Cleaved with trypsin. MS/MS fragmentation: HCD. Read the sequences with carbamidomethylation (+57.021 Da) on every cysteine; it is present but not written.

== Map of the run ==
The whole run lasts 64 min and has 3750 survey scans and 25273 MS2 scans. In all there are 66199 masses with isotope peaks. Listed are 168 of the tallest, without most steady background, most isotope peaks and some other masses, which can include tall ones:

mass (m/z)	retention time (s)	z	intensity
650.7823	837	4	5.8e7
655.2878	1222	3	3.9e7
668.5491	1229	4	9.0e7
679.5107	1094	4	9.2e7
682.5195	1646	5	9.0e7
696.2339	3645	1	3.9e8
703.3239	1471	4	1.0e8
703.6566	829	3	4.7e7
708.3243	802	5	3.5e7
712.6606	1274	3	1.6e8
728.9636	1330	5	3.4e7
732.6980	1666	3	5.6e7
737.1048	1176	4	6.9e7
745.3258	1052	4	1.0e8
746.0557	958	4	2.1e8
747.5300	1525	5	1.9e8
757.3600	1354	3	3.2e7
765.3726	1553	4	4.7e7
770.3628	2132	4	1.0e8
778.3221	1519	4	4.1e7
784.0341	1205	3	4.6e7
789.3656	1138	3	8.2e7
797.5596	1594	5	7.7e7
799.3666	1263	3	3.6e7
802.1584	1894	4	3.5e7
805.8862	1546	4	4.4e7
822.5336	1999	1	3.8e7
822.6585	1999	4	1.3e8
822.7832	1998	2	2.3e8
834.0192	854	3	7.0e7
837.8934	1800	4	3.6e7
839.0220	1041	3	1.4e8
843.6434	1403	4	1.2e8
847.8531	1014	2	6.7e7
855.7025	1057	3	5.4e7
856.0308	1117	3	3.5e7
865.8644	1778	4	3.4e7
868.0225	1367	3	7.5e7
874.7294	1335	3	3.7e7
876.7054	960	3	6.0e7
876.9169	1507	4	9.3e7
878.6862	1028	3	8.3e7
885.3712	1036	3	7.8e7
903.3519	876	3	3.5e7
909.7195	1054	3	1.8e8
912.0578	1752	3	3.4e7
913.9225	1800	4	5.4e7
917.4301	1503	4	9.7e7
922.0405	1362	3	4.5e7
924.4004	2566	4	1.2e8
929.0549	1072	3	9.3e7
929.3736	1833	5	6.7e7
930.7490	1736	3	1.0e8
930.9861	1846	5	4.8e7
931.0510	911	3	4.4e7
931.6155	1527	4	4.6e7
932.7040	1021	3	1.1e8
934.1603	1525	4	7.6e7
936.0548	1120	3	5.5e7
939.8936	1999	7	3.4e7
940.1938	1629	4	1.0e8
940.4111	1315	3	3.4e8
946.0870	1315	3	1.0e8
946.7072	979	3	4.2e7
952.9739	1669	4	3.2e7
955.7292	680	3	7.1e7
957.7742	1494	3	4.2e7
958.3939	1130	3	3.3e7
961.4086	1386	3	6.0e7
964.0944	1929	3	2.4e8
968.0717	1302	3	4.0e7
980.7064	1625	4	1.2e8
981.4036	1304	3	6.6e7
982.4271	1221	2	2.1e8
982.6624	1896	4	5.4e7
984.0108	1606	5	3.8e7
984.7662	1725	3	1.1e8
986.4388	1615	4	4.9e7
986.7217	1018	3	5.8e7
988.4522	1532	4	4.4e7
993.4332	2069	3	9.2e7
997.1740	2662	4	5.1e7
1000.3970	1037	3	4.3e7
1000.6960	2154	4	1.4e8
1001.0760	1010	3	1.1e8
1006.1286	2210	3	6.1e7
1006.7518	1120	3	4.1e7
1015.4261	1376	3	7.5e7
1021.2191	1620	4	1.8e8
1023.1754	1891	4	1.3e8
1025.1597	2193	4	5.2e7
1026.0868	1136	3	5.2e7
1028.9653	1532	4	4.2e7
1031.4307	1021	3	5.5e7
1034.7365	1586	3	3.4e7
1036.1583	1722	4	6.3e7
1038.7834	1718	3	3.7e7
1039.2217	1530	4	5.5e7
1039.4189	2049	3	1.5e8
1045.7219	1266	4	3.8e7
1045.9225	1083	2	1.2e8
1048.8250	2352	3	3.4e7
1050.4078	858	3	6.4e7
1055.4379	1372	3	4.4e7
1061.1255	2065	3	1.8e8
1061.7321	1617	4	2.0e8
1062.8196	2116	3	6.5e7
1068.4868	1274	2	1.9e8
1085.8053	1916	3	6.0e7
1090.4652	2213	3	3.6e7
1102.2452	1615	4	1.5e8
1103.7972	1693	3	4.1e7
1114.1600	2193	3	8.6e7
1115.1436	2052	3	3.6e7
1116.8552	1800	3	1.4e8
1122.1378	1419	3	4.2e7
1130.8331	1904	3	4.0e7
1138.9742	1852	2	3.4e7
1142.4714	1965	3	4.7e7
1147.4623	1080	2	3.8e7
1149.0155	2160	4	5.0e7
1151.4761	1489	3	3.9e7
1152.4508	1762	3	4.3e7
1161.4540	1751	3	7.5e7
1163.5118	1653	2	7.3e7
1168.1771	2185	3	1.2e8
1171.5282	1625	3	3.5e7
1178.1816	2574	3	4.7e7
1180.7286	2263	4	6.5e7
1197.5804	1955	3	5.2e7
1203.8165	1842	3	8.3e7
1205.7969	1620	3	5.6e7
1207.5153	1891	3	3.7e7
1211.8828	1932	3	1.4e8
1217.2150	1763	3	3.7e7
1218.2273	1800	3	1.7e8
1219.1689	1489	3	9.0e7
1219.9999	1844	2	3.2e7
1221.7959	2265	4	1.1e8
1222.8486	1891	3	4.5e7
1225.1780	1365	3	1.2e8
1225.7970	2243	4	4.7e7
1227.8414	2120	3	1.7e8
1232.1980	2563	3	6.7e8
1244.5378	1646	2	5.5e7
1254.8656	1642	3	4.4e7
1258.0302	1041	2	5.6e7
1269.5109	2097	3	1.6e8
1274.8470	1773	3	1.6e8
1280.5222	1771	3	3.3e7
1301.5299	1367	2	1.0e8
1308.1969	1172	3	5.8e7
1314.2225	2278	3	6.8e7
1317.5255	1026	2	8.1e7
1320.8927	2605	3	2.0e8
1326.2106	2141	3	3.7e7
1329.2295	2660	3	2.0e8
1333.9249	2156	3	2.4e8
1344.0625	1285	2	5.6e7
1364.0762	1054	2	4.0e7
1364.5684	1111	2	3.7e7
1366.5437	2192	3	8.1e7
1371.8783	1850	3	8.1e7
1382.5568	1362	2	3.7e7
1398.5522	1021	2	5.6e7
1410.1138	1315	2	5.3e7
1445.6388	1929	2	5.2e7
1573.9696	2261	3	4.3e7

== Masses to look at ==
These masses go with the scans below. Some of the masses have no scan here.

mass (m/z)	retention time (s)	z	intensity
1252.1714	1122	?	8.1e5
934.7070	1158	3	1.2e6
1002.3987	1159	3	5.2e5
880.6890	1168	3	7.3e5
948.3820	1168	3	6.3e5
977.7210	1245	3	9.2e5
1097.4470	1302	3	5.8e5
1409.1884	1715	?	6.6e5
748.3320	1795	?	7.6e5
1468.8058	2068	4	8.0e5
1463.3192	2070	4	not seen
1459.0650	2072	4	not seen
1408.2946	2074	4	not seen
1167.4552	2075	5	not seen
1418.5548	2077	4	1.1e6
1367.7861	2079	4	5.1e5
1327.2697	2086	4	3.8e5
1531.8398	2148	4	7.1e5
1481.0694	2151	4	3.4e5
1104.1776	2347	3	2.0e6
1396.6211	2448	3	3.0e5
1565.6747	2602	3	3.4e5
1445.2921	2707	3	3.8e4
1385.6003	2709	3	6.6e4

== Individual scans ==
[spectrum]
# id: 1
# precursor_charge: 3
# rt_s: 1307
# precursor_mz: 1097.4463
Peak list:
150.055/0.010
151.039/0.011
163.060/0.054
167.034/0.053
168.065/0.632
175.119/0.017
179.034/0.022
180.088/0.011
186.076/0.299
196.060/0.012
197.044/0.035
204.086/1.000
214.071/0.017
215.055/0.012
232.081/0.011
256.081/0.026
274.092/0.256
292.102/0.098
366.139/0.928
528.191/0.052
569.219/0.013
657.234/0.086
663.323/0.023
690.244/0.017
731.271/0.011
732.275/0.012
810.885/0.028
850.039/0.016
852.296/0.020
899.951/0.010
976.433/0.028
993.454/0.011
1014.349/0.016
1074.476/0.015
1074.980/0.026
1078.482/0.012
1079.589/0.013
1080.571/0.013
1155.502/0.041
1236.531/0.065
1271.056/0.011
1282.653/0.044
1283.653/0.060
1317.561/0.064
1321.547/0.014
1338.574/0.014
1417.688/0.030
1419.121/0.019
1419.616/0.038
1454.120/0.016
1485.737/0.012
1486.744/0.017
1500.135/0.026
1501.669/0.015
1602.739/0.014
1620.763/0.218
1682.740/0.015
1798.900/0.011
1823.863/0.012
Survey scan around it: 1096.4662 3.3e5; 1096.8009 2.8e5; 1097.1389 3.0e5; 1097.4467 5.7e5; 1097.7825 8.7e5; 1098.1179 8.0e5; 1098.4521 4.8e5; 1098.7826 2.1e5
Likeliest peptide: no peptide assigned

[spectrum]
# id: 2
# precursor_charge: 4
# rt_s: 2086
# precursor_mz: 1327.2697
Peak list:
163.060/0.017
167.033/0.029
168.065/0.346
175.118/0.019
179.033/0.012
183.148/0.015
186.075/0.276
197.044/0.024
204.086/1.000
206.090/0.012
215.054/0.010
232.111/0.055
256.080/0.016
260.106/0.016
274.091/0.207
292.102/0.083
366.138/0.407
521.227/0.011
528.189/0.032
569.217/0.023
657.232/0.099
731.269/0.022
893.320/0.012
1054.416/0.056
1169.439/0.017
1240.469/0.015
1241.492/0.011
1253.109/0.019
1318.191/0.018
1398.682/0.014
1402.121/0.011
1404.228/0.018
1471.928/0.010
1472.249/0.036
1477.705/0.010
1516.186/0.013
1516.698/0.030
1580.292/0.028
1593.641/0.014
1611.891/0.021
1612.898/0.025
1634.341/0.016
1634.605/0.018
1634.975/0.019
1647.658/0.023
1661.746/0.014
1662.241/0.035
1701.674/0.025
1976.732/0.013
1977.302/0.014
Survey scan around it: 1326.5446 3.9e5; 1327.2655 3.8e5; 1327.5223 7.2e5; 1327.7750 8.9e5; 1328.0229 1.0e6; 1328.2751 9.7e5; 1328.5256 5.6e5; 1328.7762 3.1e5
Likeliest peptide: no confident match

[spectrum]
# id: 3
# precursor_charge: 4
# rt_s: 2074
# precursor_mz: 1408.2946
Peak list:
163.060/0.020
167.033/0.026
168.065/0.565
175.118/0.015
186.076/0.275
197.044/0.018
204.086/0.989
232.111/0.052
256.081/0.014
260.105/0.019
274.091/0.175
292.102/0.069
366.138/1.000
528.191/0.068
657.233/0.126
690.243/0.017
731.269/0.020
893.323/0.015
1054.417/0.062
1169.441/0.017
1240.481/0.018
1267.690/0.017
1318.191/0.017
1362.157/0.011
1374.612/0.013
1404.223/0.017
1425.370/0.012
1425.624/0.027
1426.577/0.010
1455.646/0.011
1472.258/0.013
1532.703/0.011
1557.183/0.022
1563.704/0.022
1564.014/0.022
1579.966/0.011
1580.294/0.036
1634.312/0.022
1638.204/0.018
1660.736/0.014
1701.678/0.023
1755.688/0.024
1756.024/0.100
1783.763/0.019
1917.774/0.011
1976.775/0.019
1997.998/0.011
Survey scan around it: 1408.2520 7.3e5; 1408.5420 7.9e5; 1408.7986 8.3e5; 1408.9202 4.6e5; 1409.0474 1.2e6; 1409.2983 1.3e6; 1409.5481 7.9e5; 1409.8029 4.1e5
Likeliest peptide: no confident match

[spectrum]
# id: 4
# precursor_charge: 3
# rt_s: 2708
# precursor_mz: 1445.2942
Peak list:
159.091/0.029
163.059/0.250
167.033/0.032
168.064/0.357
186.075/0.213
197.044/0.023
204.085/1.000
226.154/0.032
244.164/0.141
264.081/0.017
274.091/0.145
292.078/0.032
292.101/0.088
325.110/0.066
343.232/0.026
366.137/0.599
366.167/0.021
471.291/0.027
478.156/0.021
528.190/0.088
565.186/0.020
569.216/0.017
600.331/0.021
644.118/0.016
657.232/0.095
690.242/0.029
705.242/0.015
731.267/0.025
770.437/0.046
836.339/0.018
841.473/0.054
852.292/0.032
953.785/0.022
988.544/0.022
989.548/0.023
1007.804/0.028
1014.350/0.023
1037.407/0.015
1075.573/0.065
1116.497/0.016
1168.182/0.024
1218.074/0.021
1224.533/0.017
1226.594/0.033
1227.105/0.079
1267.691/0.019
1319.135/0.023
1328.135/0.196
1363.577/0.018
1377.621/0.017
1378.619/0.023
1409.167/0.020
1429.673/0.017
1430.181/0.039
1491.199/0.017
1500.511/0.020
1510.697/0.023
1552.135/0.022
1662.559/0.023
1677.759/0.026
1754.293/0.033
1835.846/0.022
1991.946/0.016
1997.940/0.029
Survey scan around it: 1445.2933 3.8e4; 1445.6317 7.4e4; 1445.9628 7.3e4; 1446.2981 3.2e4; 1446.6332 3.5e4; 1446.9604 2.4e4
Likeliest peptide: CMWSSALNSLNLSFAGLEQVPK with an N-glycan of about 1882 Da, composition not settled
Probability correct: 90%
Other contenders: none found
Annotated peaks:
| m/z | ion |
|---|---|
| 159.09 | imm. W |
| 168.06 | oxonium HexNAc-2H2O |
| 186.08 | oxonium HexNAc-H2O |
| 204.09 | oxonium HexNAc |
| 226.15 | y2-H2O |
| 244.16 | y2 |
| 264.08 | a2 |
| 274.09 | oxonium NeuAc-H2O |
| 292.08 | b2 |
| 292.10 | oxonium NeuAc |
| 343.23 | y3 |
| 366.14 | oxonium HexHexNAc |
| 471.29 | y4 |
| 478.16 | b3 |
| 528.19 | oxonium Hex2HexNAc |
| 565.19 | b4 |
| 600.33 | y5 |
| 657.23 | oxonium HexHexNAcNeuAc |
| 705.24 | b6-H2O |
| 770.44 | y7 |
| 836.34 | b7 |
| 841.47 | y8 |
| 988.54 | y9 |
| 989.55 | y9 iso1 |
| 1037.41 | b9 |
| 1075.57 | y10 |
| 1226.59 | Y0²⁺ |
| 1227.11 | Y0²⁺ iso1 |
| 1328.14 | Y1²⁺ |
| 1377.62 | b12 |
| 1378.62 | b12 iso1 |
| 1429.67 | Y2²⁺ |
| 1430.18 | Y2²⁺ iso1 |
| 1510.70 | Y3²⁺ |
| 1835.85 | b17-NH3 |

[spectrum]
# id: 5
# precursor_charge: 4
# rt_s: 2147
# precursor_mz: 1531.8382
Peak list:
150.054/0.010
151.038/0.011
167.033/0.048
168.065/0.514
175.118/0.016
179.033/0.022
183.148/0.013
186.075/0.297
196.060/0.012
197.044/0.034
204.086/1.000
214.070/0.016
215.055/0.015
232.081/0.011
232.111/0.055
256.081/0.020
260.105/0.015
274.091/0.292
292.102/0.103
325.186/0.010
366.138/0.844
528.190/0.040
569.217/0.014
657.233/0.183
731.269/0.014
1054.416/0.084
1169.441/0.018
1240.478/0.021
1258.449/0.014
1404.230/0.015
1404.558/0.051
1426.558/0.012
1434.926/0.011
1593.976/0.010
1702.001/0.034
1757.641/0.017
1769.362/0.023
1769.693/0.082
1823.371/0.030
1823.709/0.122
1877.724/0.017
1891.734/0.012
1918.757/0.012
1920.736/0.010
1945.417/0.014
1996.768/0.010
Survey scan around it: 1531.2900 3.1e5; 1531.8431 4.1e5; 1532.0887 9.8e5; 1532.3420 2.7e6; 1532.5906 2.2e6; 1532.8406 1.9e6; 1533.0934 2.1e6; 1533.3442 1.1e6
Likeliest peptide: not identified

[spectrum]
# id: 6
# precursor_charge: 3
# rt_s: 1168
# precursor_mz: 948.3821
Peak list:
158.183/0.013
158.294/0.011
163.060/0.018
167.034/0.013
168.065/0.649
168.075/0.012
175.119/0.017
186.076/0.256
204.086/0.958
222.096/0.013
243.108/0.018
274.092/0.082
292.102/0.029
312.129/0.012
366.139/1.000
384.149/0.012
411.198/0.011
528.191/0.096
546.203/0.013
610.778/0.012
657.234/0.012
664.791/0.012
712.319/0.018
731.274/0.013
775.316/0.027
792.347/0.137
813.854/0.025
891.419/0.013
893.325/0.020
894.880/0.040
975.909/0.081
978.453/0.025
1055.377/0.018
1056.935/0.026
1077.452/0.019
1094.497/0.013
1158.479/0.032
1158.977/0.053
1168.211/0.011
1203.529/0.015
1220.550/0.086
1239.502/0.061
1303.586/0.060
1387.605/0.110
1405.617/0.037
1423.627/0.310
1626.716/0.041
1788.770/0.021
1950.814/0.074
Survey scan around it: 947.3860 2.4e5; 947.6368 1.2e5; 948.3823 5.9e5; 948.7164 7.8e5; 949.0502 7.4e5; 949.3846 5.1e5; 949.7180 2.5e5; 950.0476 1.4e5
Likeliest peptide: NQSVPLSCCR, glycosylated (about 1623 Da of glycan, composition uncertain)
Probability correct: 90%
Other contenders: none found
Annotated peaks:
| m/z | ion |
|---|---|
| 168.07 | oxonium HexNAc-2H2O |
| 175.12 | y1 |
| 186.08 | oxonium HexNAc-H2O |
| 204.09 | oxonium HexNAc |
| 243.11 | b2 |
| 312.13 | b3-H2O |
| 366.14 | oxonium HexHexNAc |
| 411.20 | b4-H2O |
| 528.19 | oxonium Hex2HexNAc |
| 610.78 | Y0²⁺ |
| 712.32 | Y1²⁺ |
| 775.32 | y6-NH3 |
| 792.35 | y6 |
| 813.85 | Y2²⁺ |
| 891.42 | y7 |
| 894.88 | Y3²⁺ |
| 975.91 | Y4²⁺ |
| 978.45 | y8 |
| 1056.94 | Y5²⁺ |
| 1220.55 | Y0 |
| 1423.63 | Y1 |
| 1626.72 | Y2 |
| 1788.77 | Y3 |
| 1950.81 | Y4 |

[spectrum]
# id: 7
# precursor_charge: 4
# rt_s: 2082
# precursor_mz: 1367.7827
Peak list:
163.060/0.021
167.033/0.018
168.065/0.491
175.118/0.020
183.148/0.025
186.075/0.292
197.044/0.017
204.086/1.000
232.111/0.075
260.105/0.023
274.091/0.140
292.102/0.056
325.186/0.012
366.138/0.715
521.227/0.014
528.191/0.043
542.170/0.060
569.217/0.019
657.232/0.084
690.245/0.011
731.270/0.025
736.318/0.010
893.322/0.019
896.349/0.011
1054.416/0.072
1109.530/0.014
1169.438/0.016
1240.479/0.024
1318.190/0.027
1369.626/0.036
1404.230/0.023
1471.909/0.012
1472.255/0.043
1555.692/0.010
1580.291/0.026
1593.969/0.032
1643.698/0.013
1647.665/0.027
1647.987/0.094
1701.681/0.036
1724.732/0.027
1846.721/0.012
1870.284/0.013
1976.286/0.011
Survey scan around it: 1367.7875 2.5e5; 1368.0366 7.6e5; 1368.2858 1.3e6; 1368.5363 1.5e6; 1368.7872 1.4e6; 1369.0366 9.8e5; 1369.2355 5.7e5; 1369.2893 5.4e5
Likeliest peptide: CVPLNNGCGCWANGTYHEAGSEFWADGTCSQWCR with an N-glycan of about 1461 Da, composition not settled
Probability correct: 90%
Other contenders: none found
Annotated peaks:
| m/z | ion |
|---|---|
| 168.07 | oxonium HexNAc-2H2O |
| 175.12 | y1 |
| 186.08 | oxonium HexNAc-H2O |
| 204.09 | oxonium HexNAc |
| 232.11 | a2 |
| 260.11 | b2 |
| 325.19 | internal PLN |
| 366.14 | oxonium HexHexNAc |
| 521.23 | y3 |
| 528.19 | oxonium Hex2HexNAc |
| 736.32 | y5 |
| 896.35 | y6 |
| 1054.42 | y8 |
| 1169.44 | y9 |
| 1240.48 | y10 |
| 1404.23 | Y1³⁺ |
| 1471.91 | Y2³⁺ |
| 1472.26 | Y2³⁺ iso1 |
| 1846.72 | y15 |

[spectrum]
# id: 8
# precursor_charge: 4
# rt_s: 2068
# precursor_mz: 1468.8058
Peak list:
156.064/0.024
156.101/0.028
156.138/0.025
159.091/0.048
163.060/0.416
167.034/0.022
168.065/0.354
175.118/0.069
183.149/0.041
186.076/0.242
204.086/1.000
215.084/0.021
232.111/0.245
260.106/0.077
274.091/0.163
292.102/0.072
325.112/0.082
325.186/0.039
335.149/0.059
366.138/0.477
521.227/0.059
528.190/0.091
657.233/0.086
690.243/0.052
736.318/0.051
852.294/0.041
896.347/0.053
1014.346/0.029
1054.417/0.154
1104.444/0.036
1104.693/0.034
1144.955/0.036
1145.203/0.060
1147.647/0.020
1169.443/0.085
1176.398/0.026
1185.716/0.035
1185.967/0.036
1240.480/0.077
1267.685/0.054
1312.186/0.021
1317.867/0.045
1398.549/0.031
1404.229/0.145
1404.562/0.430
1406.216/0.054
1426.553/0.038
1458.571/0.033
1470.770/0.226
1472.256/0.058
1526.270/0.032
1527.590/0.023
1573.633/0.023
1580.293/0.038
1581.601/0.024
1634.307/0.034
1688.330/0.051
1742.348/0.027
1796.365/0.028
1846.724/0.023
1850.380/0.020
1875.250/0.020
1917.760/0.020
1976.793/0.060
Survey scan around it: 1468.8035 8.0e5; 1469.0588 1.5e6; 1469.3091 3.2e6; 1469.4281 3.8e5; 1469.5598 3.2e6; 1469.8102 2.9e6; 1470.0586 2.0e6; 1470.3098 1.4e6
Likeliest peptide: unassigned

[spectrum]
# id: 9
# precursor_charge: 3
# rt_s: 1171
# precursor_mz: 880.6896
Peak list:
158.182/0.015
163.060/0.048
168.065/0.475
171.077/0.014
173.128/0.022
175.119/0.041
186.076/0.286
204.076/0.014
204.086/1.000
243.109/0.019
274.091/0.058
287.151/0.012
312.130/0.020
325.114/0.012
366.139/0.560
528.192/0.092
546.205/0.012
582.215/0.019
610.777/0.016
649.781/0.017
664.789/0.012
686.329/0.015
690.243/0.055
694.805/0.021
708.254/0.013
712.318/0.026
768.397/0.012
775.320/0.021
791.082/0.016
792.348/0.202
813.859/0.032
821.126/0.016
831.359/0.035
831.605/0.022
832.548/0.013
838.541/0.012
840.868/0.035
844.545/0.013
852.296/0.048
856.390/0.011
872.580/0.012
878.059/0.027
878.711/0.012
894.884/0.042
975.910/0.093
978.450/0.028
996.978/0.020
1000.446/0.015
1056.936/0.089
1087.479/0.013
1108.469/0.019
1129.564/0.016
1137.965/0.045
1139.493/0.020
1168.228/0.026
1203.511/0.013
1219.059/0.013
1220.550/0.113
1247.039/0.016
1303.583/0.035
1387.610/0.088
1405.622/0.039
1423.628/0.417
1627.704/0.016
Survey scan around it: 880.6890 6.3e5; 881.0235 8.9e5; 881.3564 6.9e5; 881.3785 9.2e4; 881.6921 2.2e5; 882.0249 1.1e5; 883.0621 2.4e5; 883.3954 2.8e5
Likeliest peptide: NQSVPLSCCR plus an N-glycan near 1420 Da; its composition is open
Probability correct: 90%
Other contenders: none found
Annotated peaks:
| m/z | ion |
|---|---|
| 168.07 | oxonium HexNAc-2H2O |
| 175.12 | y1 |
| 186.08 | oxonium HexNAc-H2O |
| 204.09 | oxonium HexNAc |
| 243.11 | b2 |
| 312.13 | b3-H2O |
| 366.14 | oxonium HexHexNAc |
| 528.19 | oxonium Hex2HexNAc |
| 582.22 | y4 |
| 610.78 | Y0²⁺ |
| 712.32 | Y1²⁺ |
| 775.32 | y6-NH3 |
| 792.35 | y6 |
| 813.86 | Y2²⁺ |
| 894.88 | Y3²⁺ |
| 975.91 | Y4²⁺ |
| 978.45 | y8 |
| 1056.94 | Y5²⁺ |
| 1220.55 | Y0 |
| 1423.63 | Y1 |

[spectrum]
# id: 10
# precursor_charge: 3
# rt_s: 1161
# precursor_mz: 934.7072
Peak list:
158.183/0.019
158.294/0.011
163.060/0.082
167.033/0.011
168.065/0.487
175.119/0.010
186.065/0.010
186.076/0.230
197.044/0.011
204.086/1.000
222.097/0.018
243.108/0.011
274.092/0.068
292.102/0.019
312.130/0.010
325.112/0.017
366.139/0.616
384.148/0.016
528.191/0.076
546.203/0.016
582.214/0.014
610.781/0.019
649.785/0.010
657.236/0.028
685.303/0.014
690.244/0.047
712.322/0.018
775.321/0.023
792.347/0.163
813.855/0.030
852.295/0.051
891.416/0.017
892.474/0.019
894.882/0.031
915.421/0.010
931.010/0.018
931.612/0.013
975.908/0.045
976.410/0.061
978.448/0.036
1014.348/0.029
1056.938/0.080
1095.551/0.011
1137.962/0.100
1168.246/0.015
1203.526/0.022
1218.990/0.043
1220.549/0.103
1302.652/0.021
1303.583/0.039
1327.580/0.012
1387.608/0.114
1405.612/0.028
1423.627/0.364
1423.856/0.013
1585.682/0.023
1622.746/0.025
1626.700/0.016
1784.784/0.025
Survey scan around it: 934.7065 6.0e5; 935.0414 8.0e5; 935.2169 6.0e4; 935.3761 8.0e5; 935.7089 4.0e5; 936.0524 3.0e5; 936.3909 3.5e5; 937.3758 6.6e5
Likeliest peptide: NQSVPLSCCR with an N-glycan of about 1582 Da, composition not settled
Probability correct: 90%
Other contenders: none found
Annotated peaks:
| m/z | ion |
|---|---|
| 168.07 | oxonium HexNAc-2H2O |
| 175.12 | y1 |
| 186.08 | oxonium HexNAc-H2O |
| 204.09 | oxonium HexNAc |
| 243.11 | b2 |
| 312.13 | b3-H2O |
| 366.14 | oxonium HexHexNAc |
| 528.19 | oxonium Hex2HexNAc |
| 582.21 | y4 |
| 610.78 | Y0²⁺ |
| 712.32 | Y1²⁺ |
| 775.32 | y6-NH3 |
| 792.35 | y6 |
| 813.86 | Y2²⁺ |
| 891.42 | y7 |
| 894.88 | Y3²⁺ |
| 975.91 | Y4²⁺ |
| 976.41 | Y4²⁺ iso1 |
| 978.45 | y8 |
| 1056.94 | Y5²⁺ |
| 1220.55 | Y0 |
| 1423.63 | Y1 |
| 1626.70 | Y2 |

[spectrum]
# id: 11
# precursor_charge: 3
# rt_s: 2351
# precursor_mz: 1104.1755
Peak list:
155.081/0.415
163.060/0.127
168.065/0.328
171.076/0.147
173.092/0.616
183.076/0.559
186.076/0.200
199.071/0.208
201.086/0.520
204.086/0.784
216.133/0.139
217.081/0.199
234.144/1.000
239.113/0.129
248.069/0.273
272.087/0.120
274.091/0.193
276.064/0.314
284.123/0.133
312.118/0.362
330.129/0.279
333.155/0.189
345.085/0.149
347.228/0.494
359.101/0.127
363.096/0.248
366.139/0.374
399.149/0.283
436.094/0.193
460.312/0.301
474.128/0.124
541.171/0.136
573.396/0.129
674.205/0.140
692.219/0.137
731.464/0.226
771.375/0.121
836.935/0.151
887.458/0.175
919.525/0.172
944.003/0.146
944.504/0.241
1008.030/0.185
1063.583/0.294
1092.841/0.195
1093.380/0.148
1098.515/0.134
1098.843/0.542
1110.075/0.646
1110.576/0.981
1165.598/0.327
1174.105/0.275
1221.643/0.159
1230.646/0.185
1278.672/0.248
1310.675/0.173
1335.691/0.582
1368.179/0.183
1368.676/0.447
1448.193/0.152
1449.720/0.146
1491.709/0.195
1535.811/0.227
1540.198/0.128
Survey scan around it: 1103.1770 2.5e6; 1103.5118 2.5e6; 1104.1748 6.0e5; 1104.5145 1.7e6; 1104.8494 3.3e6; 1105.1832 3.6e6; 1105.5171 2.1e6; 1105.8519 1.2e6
Likeliest peptide: unknown

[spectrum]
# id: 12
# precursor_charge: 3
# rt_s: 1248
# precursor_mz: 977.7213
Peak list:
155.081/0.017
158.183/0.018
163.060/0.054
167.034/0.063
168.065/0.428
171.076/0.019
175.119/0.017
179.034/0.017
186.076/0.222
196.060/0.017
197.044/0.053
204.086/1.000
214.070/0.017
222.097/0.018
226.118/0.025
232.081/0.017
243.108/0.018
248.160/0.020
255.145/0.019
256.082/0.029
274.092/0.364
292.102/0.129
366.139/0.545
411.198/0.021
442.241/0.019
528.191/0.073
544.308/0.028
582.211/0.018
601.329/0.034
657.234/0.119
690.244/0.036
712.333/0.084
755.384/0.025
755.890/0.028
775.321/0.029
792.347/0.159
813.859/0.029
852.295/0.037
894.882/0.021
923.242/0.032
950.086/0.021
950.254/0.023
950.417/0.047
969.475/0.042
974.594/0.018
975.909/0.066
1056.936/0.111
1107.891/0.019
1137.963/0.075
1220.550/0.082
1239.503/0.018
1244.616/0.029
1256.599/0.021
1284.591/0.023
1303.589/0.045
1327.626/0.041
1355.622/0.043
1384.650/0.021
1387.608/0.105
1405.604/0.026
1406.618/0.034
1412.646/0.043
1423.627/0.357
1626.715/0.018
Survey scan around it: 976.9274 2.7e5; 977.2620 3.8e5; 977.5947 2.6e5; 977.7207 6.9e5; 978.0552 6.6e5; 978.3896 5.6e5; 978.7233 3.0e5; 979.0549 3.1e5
Likeliest peptide: N(HexNAc3Hex5NeuAc1)QSVPLSCCR
Probability correct: 90%
Other contenders: none found
Annotated peaks:
| m/z | ion |
|---|---|
| 168.07 | oxonium HexNAc-2H2O |
| 175.12 | y1 |
| 186.08 | oxonium HexNAc-H2O |
| 204.09 | oxonium HexNAc |
| 243.11 | b2 |
| 274.09 | oxonium NeuAc-H2O |
| 292.10 | oxonium NeuAc |
| 366.14 | oxonium HexHexNAc |
| 411.20 | b4-H2O |
| 528.19 | oxonium Hex2HexNAc |
| 582.21 | y4 |
| 657.23 | oxonium HexHexNAcNeuAc |
| 712.33 | Y1²⁺ |
| 775.32 | y6-NH3 |
| 792.35 | y6 |
| 813.86 | Y2²⁺ |
| 894.88 | Y3²⁺ |
| 975.91 | Y4²⁺ |
| 1056.94 | Y5²⁺ |
| 1220.55 | Y0 |
| 1423.63 | Y1 |
| 1626.72 | Y2 |

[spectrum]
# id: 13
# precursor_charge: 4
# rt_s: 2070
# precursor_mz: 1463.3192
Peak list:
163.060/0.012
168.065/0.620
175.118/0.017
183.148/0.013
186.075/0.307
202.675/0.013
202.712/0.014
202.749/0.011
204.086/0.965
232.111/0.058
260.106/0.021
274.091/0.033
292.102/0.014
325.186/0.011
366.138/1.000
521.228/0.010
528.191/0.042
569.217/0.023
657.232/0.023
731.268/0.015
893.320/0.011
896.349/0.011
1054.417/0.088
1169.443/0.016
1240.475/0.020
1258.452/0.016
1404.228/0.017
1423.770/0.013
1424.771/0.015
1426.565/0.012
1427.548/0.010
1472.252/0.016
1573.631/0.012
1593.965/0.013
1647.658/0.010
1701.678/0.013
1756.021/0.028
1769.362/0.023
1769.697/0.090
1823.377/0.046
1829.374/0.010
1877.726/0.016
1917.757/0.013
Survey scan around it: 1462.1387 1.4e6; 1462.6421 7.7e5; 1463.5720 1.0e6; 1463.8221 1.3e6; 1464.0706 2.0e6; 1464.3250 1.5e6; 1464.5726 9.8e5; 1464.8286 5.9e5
Likeliest peptide: none found

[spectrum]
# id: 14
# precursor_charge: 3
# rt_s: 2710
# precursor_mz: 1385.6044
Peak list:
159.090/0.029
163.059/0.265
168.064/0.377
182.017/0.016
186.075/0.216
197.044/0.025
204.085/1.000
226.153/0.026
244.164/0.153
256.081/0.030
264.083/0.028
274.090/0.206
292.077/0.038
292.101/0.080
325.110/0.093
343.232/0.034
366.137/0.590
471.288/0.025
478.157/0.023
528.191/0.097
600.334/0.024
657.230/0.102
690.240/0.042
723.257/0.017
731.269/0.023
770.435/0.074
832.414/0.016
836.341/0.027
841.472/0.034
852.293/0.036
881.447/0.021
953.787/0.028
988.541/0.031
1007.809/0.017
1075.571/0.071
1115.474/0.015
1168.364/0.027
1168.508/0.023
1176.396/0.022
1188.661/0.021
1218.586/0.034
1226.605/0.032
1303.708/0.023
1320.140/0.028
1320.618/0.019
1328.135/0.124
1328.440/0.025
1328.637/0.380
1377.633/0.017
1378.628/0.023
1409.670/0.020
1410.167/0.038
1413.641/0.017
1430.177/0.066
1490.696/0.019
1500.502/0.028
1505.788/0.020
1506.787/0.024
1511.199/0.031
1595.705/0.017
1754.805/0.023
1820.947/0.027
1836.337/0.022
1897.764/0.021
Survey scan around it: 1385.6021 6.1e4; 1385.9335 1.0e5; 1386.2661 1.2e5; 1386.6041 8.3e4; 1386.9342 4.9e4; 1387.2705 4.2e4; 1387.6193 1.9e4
Likeliest peptide: CMWSSALNSLNLSFAGLEQVPK with an N-glycan of about 1703 Da, composition not settled
Probability correct: 90%
Other contenders: none found
Annotated peaks:
| m/z | ion |
|---|---|
| 159.09 | imm. W |
| 168.06 | oxonium HexNAc-2H2O |
| 186.08 | oxonium HexNAc-H2O |
| 204.09 | oxonium HexNAc |
| 226.15 | y2-H2O |
| 244.16 | y2 |
| 264.08 | a2 |
| 292.08 | b2 |
| 343.23 | y3 |
| 366.14 | oxonium HexHexNAc |
| 471.29 | y4 |
| 478.16 | b3 |
| 528.19 | oxonium Hex2HexNAc |
| 600.33 | y5 |
| 723.26 | b6 |
| 770.44 | y7 |
| 836.34 | b7 |
| 841.47 | y8 |
| 988.54 | y9 |
| 1075.57 | y10 |
| 1188.66 | y11 |
| 1226.61 | Y0²⁺ |
| 1328.14 | Y1²⁺ |
| 1328.64 | Y1²⁺ iso1 |
| 1377.63 | b12 |
| 1378.63 | b12 iso1 |

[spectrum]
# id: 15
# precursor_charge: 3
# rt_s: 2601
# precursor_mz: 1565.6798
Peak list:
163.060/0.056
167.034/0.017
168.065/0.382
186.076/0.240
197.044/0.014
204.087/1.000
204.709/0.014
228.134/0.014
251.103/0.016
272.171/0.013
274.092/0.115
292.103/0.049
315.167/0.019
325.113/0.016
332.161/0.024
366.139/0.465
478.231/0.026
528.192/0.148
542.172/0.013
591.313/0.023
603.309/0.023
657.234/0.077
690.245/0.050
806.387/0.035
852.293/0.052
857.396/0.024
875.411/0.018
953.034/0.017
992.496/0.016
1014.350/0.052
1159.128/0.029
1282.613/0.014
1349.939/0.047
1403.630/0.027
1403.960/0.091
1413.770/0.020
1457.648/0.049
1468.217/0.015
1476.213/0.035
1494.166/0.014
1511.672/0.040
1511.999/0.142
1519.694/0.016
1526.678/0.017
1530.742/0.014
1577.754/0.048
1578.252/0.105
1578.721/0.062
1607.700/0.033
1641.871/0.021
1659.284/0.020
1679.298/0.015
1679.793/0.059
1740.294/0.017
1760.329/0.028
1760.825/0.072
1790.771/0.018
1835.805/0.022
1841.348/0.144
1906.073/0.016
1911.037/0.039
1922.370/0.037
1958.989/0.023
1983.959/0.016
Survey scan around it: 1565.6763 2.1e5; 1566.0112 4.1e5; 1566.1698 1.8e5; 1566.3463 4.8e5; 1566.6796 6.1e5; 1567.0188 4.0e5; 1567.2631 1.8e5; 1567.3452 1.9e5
Likeliest peptide: YSVQLMSFVYNLSDTHLFPNASSK, glycosylated (about 1947 Da of glycan, composition uncertain)
Probability correct: 90%
Other contenders: none found
Annotated peaks:
| m/z | ion |
|---|---|
| 168.07 | oxonium HexNAc-2H2O |
| 186.08 | oxonium HexNAc-H2O |
| 204.09 | oxonium HexNAc |
| 228.13 | internal VQ |
| 251.10 | b2 |
| 315.17 | internal SVQ |
| 332.16 | b3-H2O |
| 366.14 | oxonium HexHexNAc |
| 478.23 | b4 |
| 528.19 | oxonium Hex2HexNAc |
| 591.31 | b5 |
| 603.31 | y6 |
| 1476.21 | Y1²⁺ |
| 1530.74 | y14 |
| 1577.75 | Y2²⁺ |
| 1578.25 | Y2²⁺ iso1 |

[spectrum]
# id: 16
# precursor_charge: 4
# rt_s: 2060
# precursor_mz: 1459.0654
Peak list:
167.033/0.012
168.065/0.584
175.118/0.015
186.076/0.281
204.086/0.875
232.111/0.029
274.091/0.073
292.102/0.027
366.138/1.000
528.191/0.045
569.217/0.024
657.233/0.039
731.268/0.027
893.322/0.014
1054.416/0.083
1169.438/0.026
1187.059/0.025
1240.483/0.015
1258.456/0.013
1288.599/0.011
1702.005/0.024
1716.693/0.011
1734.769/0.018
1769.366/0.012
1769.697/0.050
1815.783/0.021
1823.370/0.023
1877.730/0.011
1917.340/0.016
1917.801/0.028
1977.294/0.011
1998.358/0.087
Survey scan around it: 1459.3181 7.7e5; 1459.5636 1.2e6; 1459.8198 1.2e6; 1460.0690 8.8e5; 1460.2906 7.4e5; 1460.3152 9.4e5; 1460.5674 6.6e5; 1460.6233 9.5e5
Likeliest peptide: no peptide assigned

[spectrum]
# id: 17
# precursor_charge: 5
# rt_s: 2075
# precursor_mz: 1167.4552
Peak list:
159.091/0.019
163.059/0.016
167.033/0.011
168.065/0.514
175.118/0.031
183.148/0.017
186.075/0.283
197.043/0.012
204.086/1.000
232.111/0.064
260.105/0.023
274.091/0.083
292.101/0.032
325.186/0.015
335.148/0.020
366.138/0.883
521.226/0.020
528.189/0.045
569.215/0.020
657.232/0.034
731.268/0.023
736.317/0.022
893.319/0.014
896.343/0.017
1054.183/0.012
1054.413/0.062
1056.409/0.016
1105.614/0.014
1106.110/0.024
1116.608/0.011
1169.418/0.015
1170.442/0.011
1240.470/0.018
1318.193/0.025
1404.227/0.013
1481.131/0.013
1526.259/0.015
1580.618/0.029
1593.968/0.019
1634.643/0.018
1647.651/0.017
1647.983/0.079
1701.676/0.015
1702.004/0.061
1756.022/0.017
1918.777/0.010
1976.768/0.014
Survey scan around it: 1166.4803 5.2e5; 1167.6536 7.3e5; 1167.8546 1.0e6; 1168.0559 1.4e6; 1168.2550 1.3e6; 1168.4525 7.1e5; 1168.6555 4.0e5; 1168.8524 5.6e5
Likeliest peptide: no reliable match

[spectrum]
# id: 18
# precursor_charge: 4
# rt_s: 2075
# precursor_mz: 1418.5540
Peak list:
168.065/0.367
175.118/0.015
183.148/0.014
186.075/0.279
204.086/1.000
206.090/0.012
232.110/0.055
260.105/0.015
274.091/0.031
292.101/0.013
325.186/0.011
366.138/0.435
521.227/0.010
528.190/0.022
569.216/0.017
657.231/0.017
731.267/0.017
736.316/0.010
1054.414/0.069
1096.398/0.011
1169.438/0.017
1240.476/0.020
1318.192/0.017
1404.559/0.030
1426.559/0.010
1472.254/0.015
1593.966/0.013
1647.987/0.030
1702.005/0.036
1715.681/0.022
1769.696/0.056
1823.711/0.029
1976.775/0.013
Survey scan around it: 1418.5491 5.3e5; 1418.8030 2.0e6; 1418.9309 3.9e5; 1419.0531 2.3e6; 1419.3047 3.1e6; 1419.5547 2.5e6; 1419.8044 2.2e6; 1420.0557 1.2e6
Likeliest peptide: no reliable match

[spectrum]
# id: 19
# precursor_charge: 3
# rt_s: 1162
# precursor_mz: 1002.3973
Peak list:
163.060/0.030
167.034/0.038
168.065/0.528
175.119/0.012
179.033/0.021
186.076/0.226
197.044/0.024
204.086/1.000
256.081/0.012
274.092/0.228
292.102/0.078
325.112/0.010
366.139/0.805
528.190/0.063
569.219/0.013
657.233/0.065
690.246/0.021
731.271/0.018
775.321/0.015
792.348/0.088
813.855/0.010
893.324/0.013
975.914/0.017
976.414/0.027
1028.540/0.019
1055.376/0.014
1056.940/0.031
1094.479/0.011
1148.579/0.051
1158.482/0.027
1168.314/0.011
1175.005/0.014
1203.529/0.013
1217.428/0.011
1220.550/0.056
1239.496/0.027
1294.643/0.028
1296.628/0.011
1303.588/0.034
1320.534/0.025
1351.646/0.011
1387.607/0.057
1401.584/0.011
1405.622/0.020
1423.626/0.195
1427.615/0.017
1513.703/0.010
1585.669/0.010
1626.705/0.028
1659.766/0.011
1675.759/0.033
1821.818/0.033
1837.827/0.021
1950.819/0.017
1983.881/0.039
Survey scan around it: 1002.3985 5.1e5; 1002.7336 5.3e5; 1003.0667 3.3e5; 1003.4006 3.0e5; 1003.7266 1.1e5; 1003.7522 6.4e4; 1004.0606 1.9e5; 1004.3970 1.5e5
Likeliest peptide: NQSVPLSCCR plus an N-glycan near 1785 Da; its composition is open
Probability correct: 90%
Other contenders: none found
Annotated peaks:
| m/z | ion |
|---|---|
| 168.07 | oxonium HexNAc-2H2O |
| 175.12 | y1 |
| 186.08 | oxonium HexNAc-H2O |
| 204.09 | oxonium HexNAc |
| 366.14 | oxonium HexHexNAc |
| 528.19 | oxonium Hex2HexNAc |
| 775.32 | y6-NH3 |
| 792.35 | y6 |
| 813.86 | Y2²⁺ |
| 975.91 | Y4²⁺ |
| 976.41 | Y4²⁺ iso1 |
| 1056.94 | Y5²⁺ |
| 1220.55 | Y0 |
| 1423.63 | Y1 |
| 1626.71 | Y2 |
| 1950.82 | Y4 |

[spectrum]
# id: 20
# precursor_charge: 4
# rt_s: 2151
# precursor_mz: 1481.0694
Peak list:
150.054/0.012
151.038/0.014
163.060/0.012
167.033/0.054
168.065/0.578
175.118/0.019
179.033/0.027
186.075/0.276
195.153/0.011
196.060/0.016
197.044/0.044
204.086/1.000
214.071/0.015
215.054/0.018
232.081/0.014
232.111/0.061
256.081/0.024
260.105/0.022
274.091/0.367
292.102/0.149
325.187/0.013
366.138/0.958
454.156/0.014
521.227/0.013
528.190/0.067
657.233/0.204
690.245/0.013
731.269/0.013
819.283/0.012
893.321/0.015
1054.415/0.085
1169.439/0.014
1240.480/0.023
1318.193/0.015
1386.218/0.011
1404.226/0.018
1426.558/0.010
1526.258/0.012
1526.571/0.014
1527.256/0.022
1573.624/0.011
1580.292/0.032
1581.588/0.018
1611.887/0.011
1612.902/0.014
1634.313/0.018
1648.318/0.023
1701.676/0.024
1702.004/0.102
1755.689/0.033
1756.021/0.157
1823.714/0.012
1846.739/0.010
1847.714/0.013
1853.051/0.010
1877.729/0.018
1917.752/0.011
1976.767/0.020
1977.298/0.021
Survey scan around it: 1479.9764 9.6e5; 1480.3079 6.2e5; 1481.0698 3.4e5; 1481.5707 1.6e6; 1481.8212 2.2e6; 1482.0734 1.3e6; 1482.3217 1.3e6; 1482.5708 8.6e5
Likeliest peptide: not identified

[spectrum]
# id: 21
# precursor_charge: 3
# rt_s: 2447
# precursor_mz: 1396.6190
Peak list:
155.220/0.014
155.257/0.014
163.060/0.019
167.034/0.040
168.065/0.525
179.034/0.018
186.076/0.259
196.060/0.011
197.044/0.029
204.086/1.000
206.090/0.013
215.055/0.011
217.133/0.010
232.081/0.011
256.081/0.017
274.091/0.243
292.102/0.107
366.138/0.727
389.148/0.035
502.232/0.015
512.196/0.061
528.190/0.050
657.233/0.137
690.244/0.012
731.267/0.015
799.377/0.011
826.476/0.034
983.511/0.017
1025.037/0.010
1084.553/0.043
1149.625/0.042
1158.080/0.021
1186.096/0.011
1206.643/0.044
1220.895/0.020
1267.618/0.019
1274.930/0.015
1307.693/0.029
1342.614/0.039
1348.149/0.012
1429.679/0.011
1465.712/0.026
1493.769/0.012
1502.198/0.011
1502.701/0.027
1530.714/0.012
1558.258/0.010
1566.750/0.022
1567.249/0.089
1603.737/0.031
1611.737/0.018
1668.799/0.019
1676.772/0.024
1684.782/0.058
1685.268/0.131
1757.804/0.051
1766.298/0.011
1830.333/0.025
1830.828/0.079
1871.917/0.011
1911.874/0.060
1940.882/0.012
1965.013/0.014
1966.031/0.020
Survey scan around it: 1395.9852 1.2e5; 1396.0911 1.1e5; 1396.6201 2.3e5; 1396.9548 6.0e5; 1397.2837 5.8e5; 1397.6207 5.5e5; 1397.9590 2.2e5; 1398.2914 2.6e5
Likeliest peptide: unidentified

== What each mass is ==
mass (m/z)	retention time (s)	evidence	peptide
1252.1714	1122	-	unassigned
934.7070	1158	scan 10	NQSVPLSCCR plus an N-glycan near 1582 Da; its composition is open
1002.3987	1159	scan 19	NQSVPLSCCR carrying about 1785 Da of N-glycan of unsettled composition
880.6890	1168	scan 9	NQSVPLSCCR carrying about 1420 Da of N-glycan of unsettled composition
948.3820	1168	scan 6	NQSVPLSCCR with an N-glycan of about 1623 Da, composition not settled
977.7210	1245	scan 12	N(HexNAc3Hex5NeuAc1)QSVPLSCCR
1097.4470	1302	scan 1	unassigned
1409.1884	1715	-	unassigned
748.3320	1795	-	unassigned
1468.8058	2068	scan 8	unassigned
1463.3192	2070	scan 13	unassigned
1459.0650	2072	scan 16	unassigned
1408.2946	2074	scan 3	unassigned
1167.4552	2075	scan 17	unassigned
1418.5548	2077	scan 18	unassigned
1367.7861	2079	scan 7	CVPLNNGCGCWANGTYHEAGSEFWADGTCSQWCR, glycosylated (about 1461 Da of glycan, composition uncertain)
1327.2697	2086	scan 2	unassigned
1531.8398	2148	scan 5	unassigned
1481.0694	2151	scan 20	unassigned
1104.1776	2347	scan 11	unassigned
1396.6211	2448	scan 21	unassigned
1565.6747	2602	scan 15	YSVQLMSFVYNLSDTHLFPNASSK plus an N-glycan near 1947 Da; its composition is open
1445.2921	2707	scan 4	CMWSSALNSLNLSFAGLEQVPK carrying about 1882 Da of N-glycan of unsettled composition
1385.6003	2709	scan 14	CMWSSALNSLNLSFAGLEQVPK carrying about 1703 Da of N-glycan of unsettled composition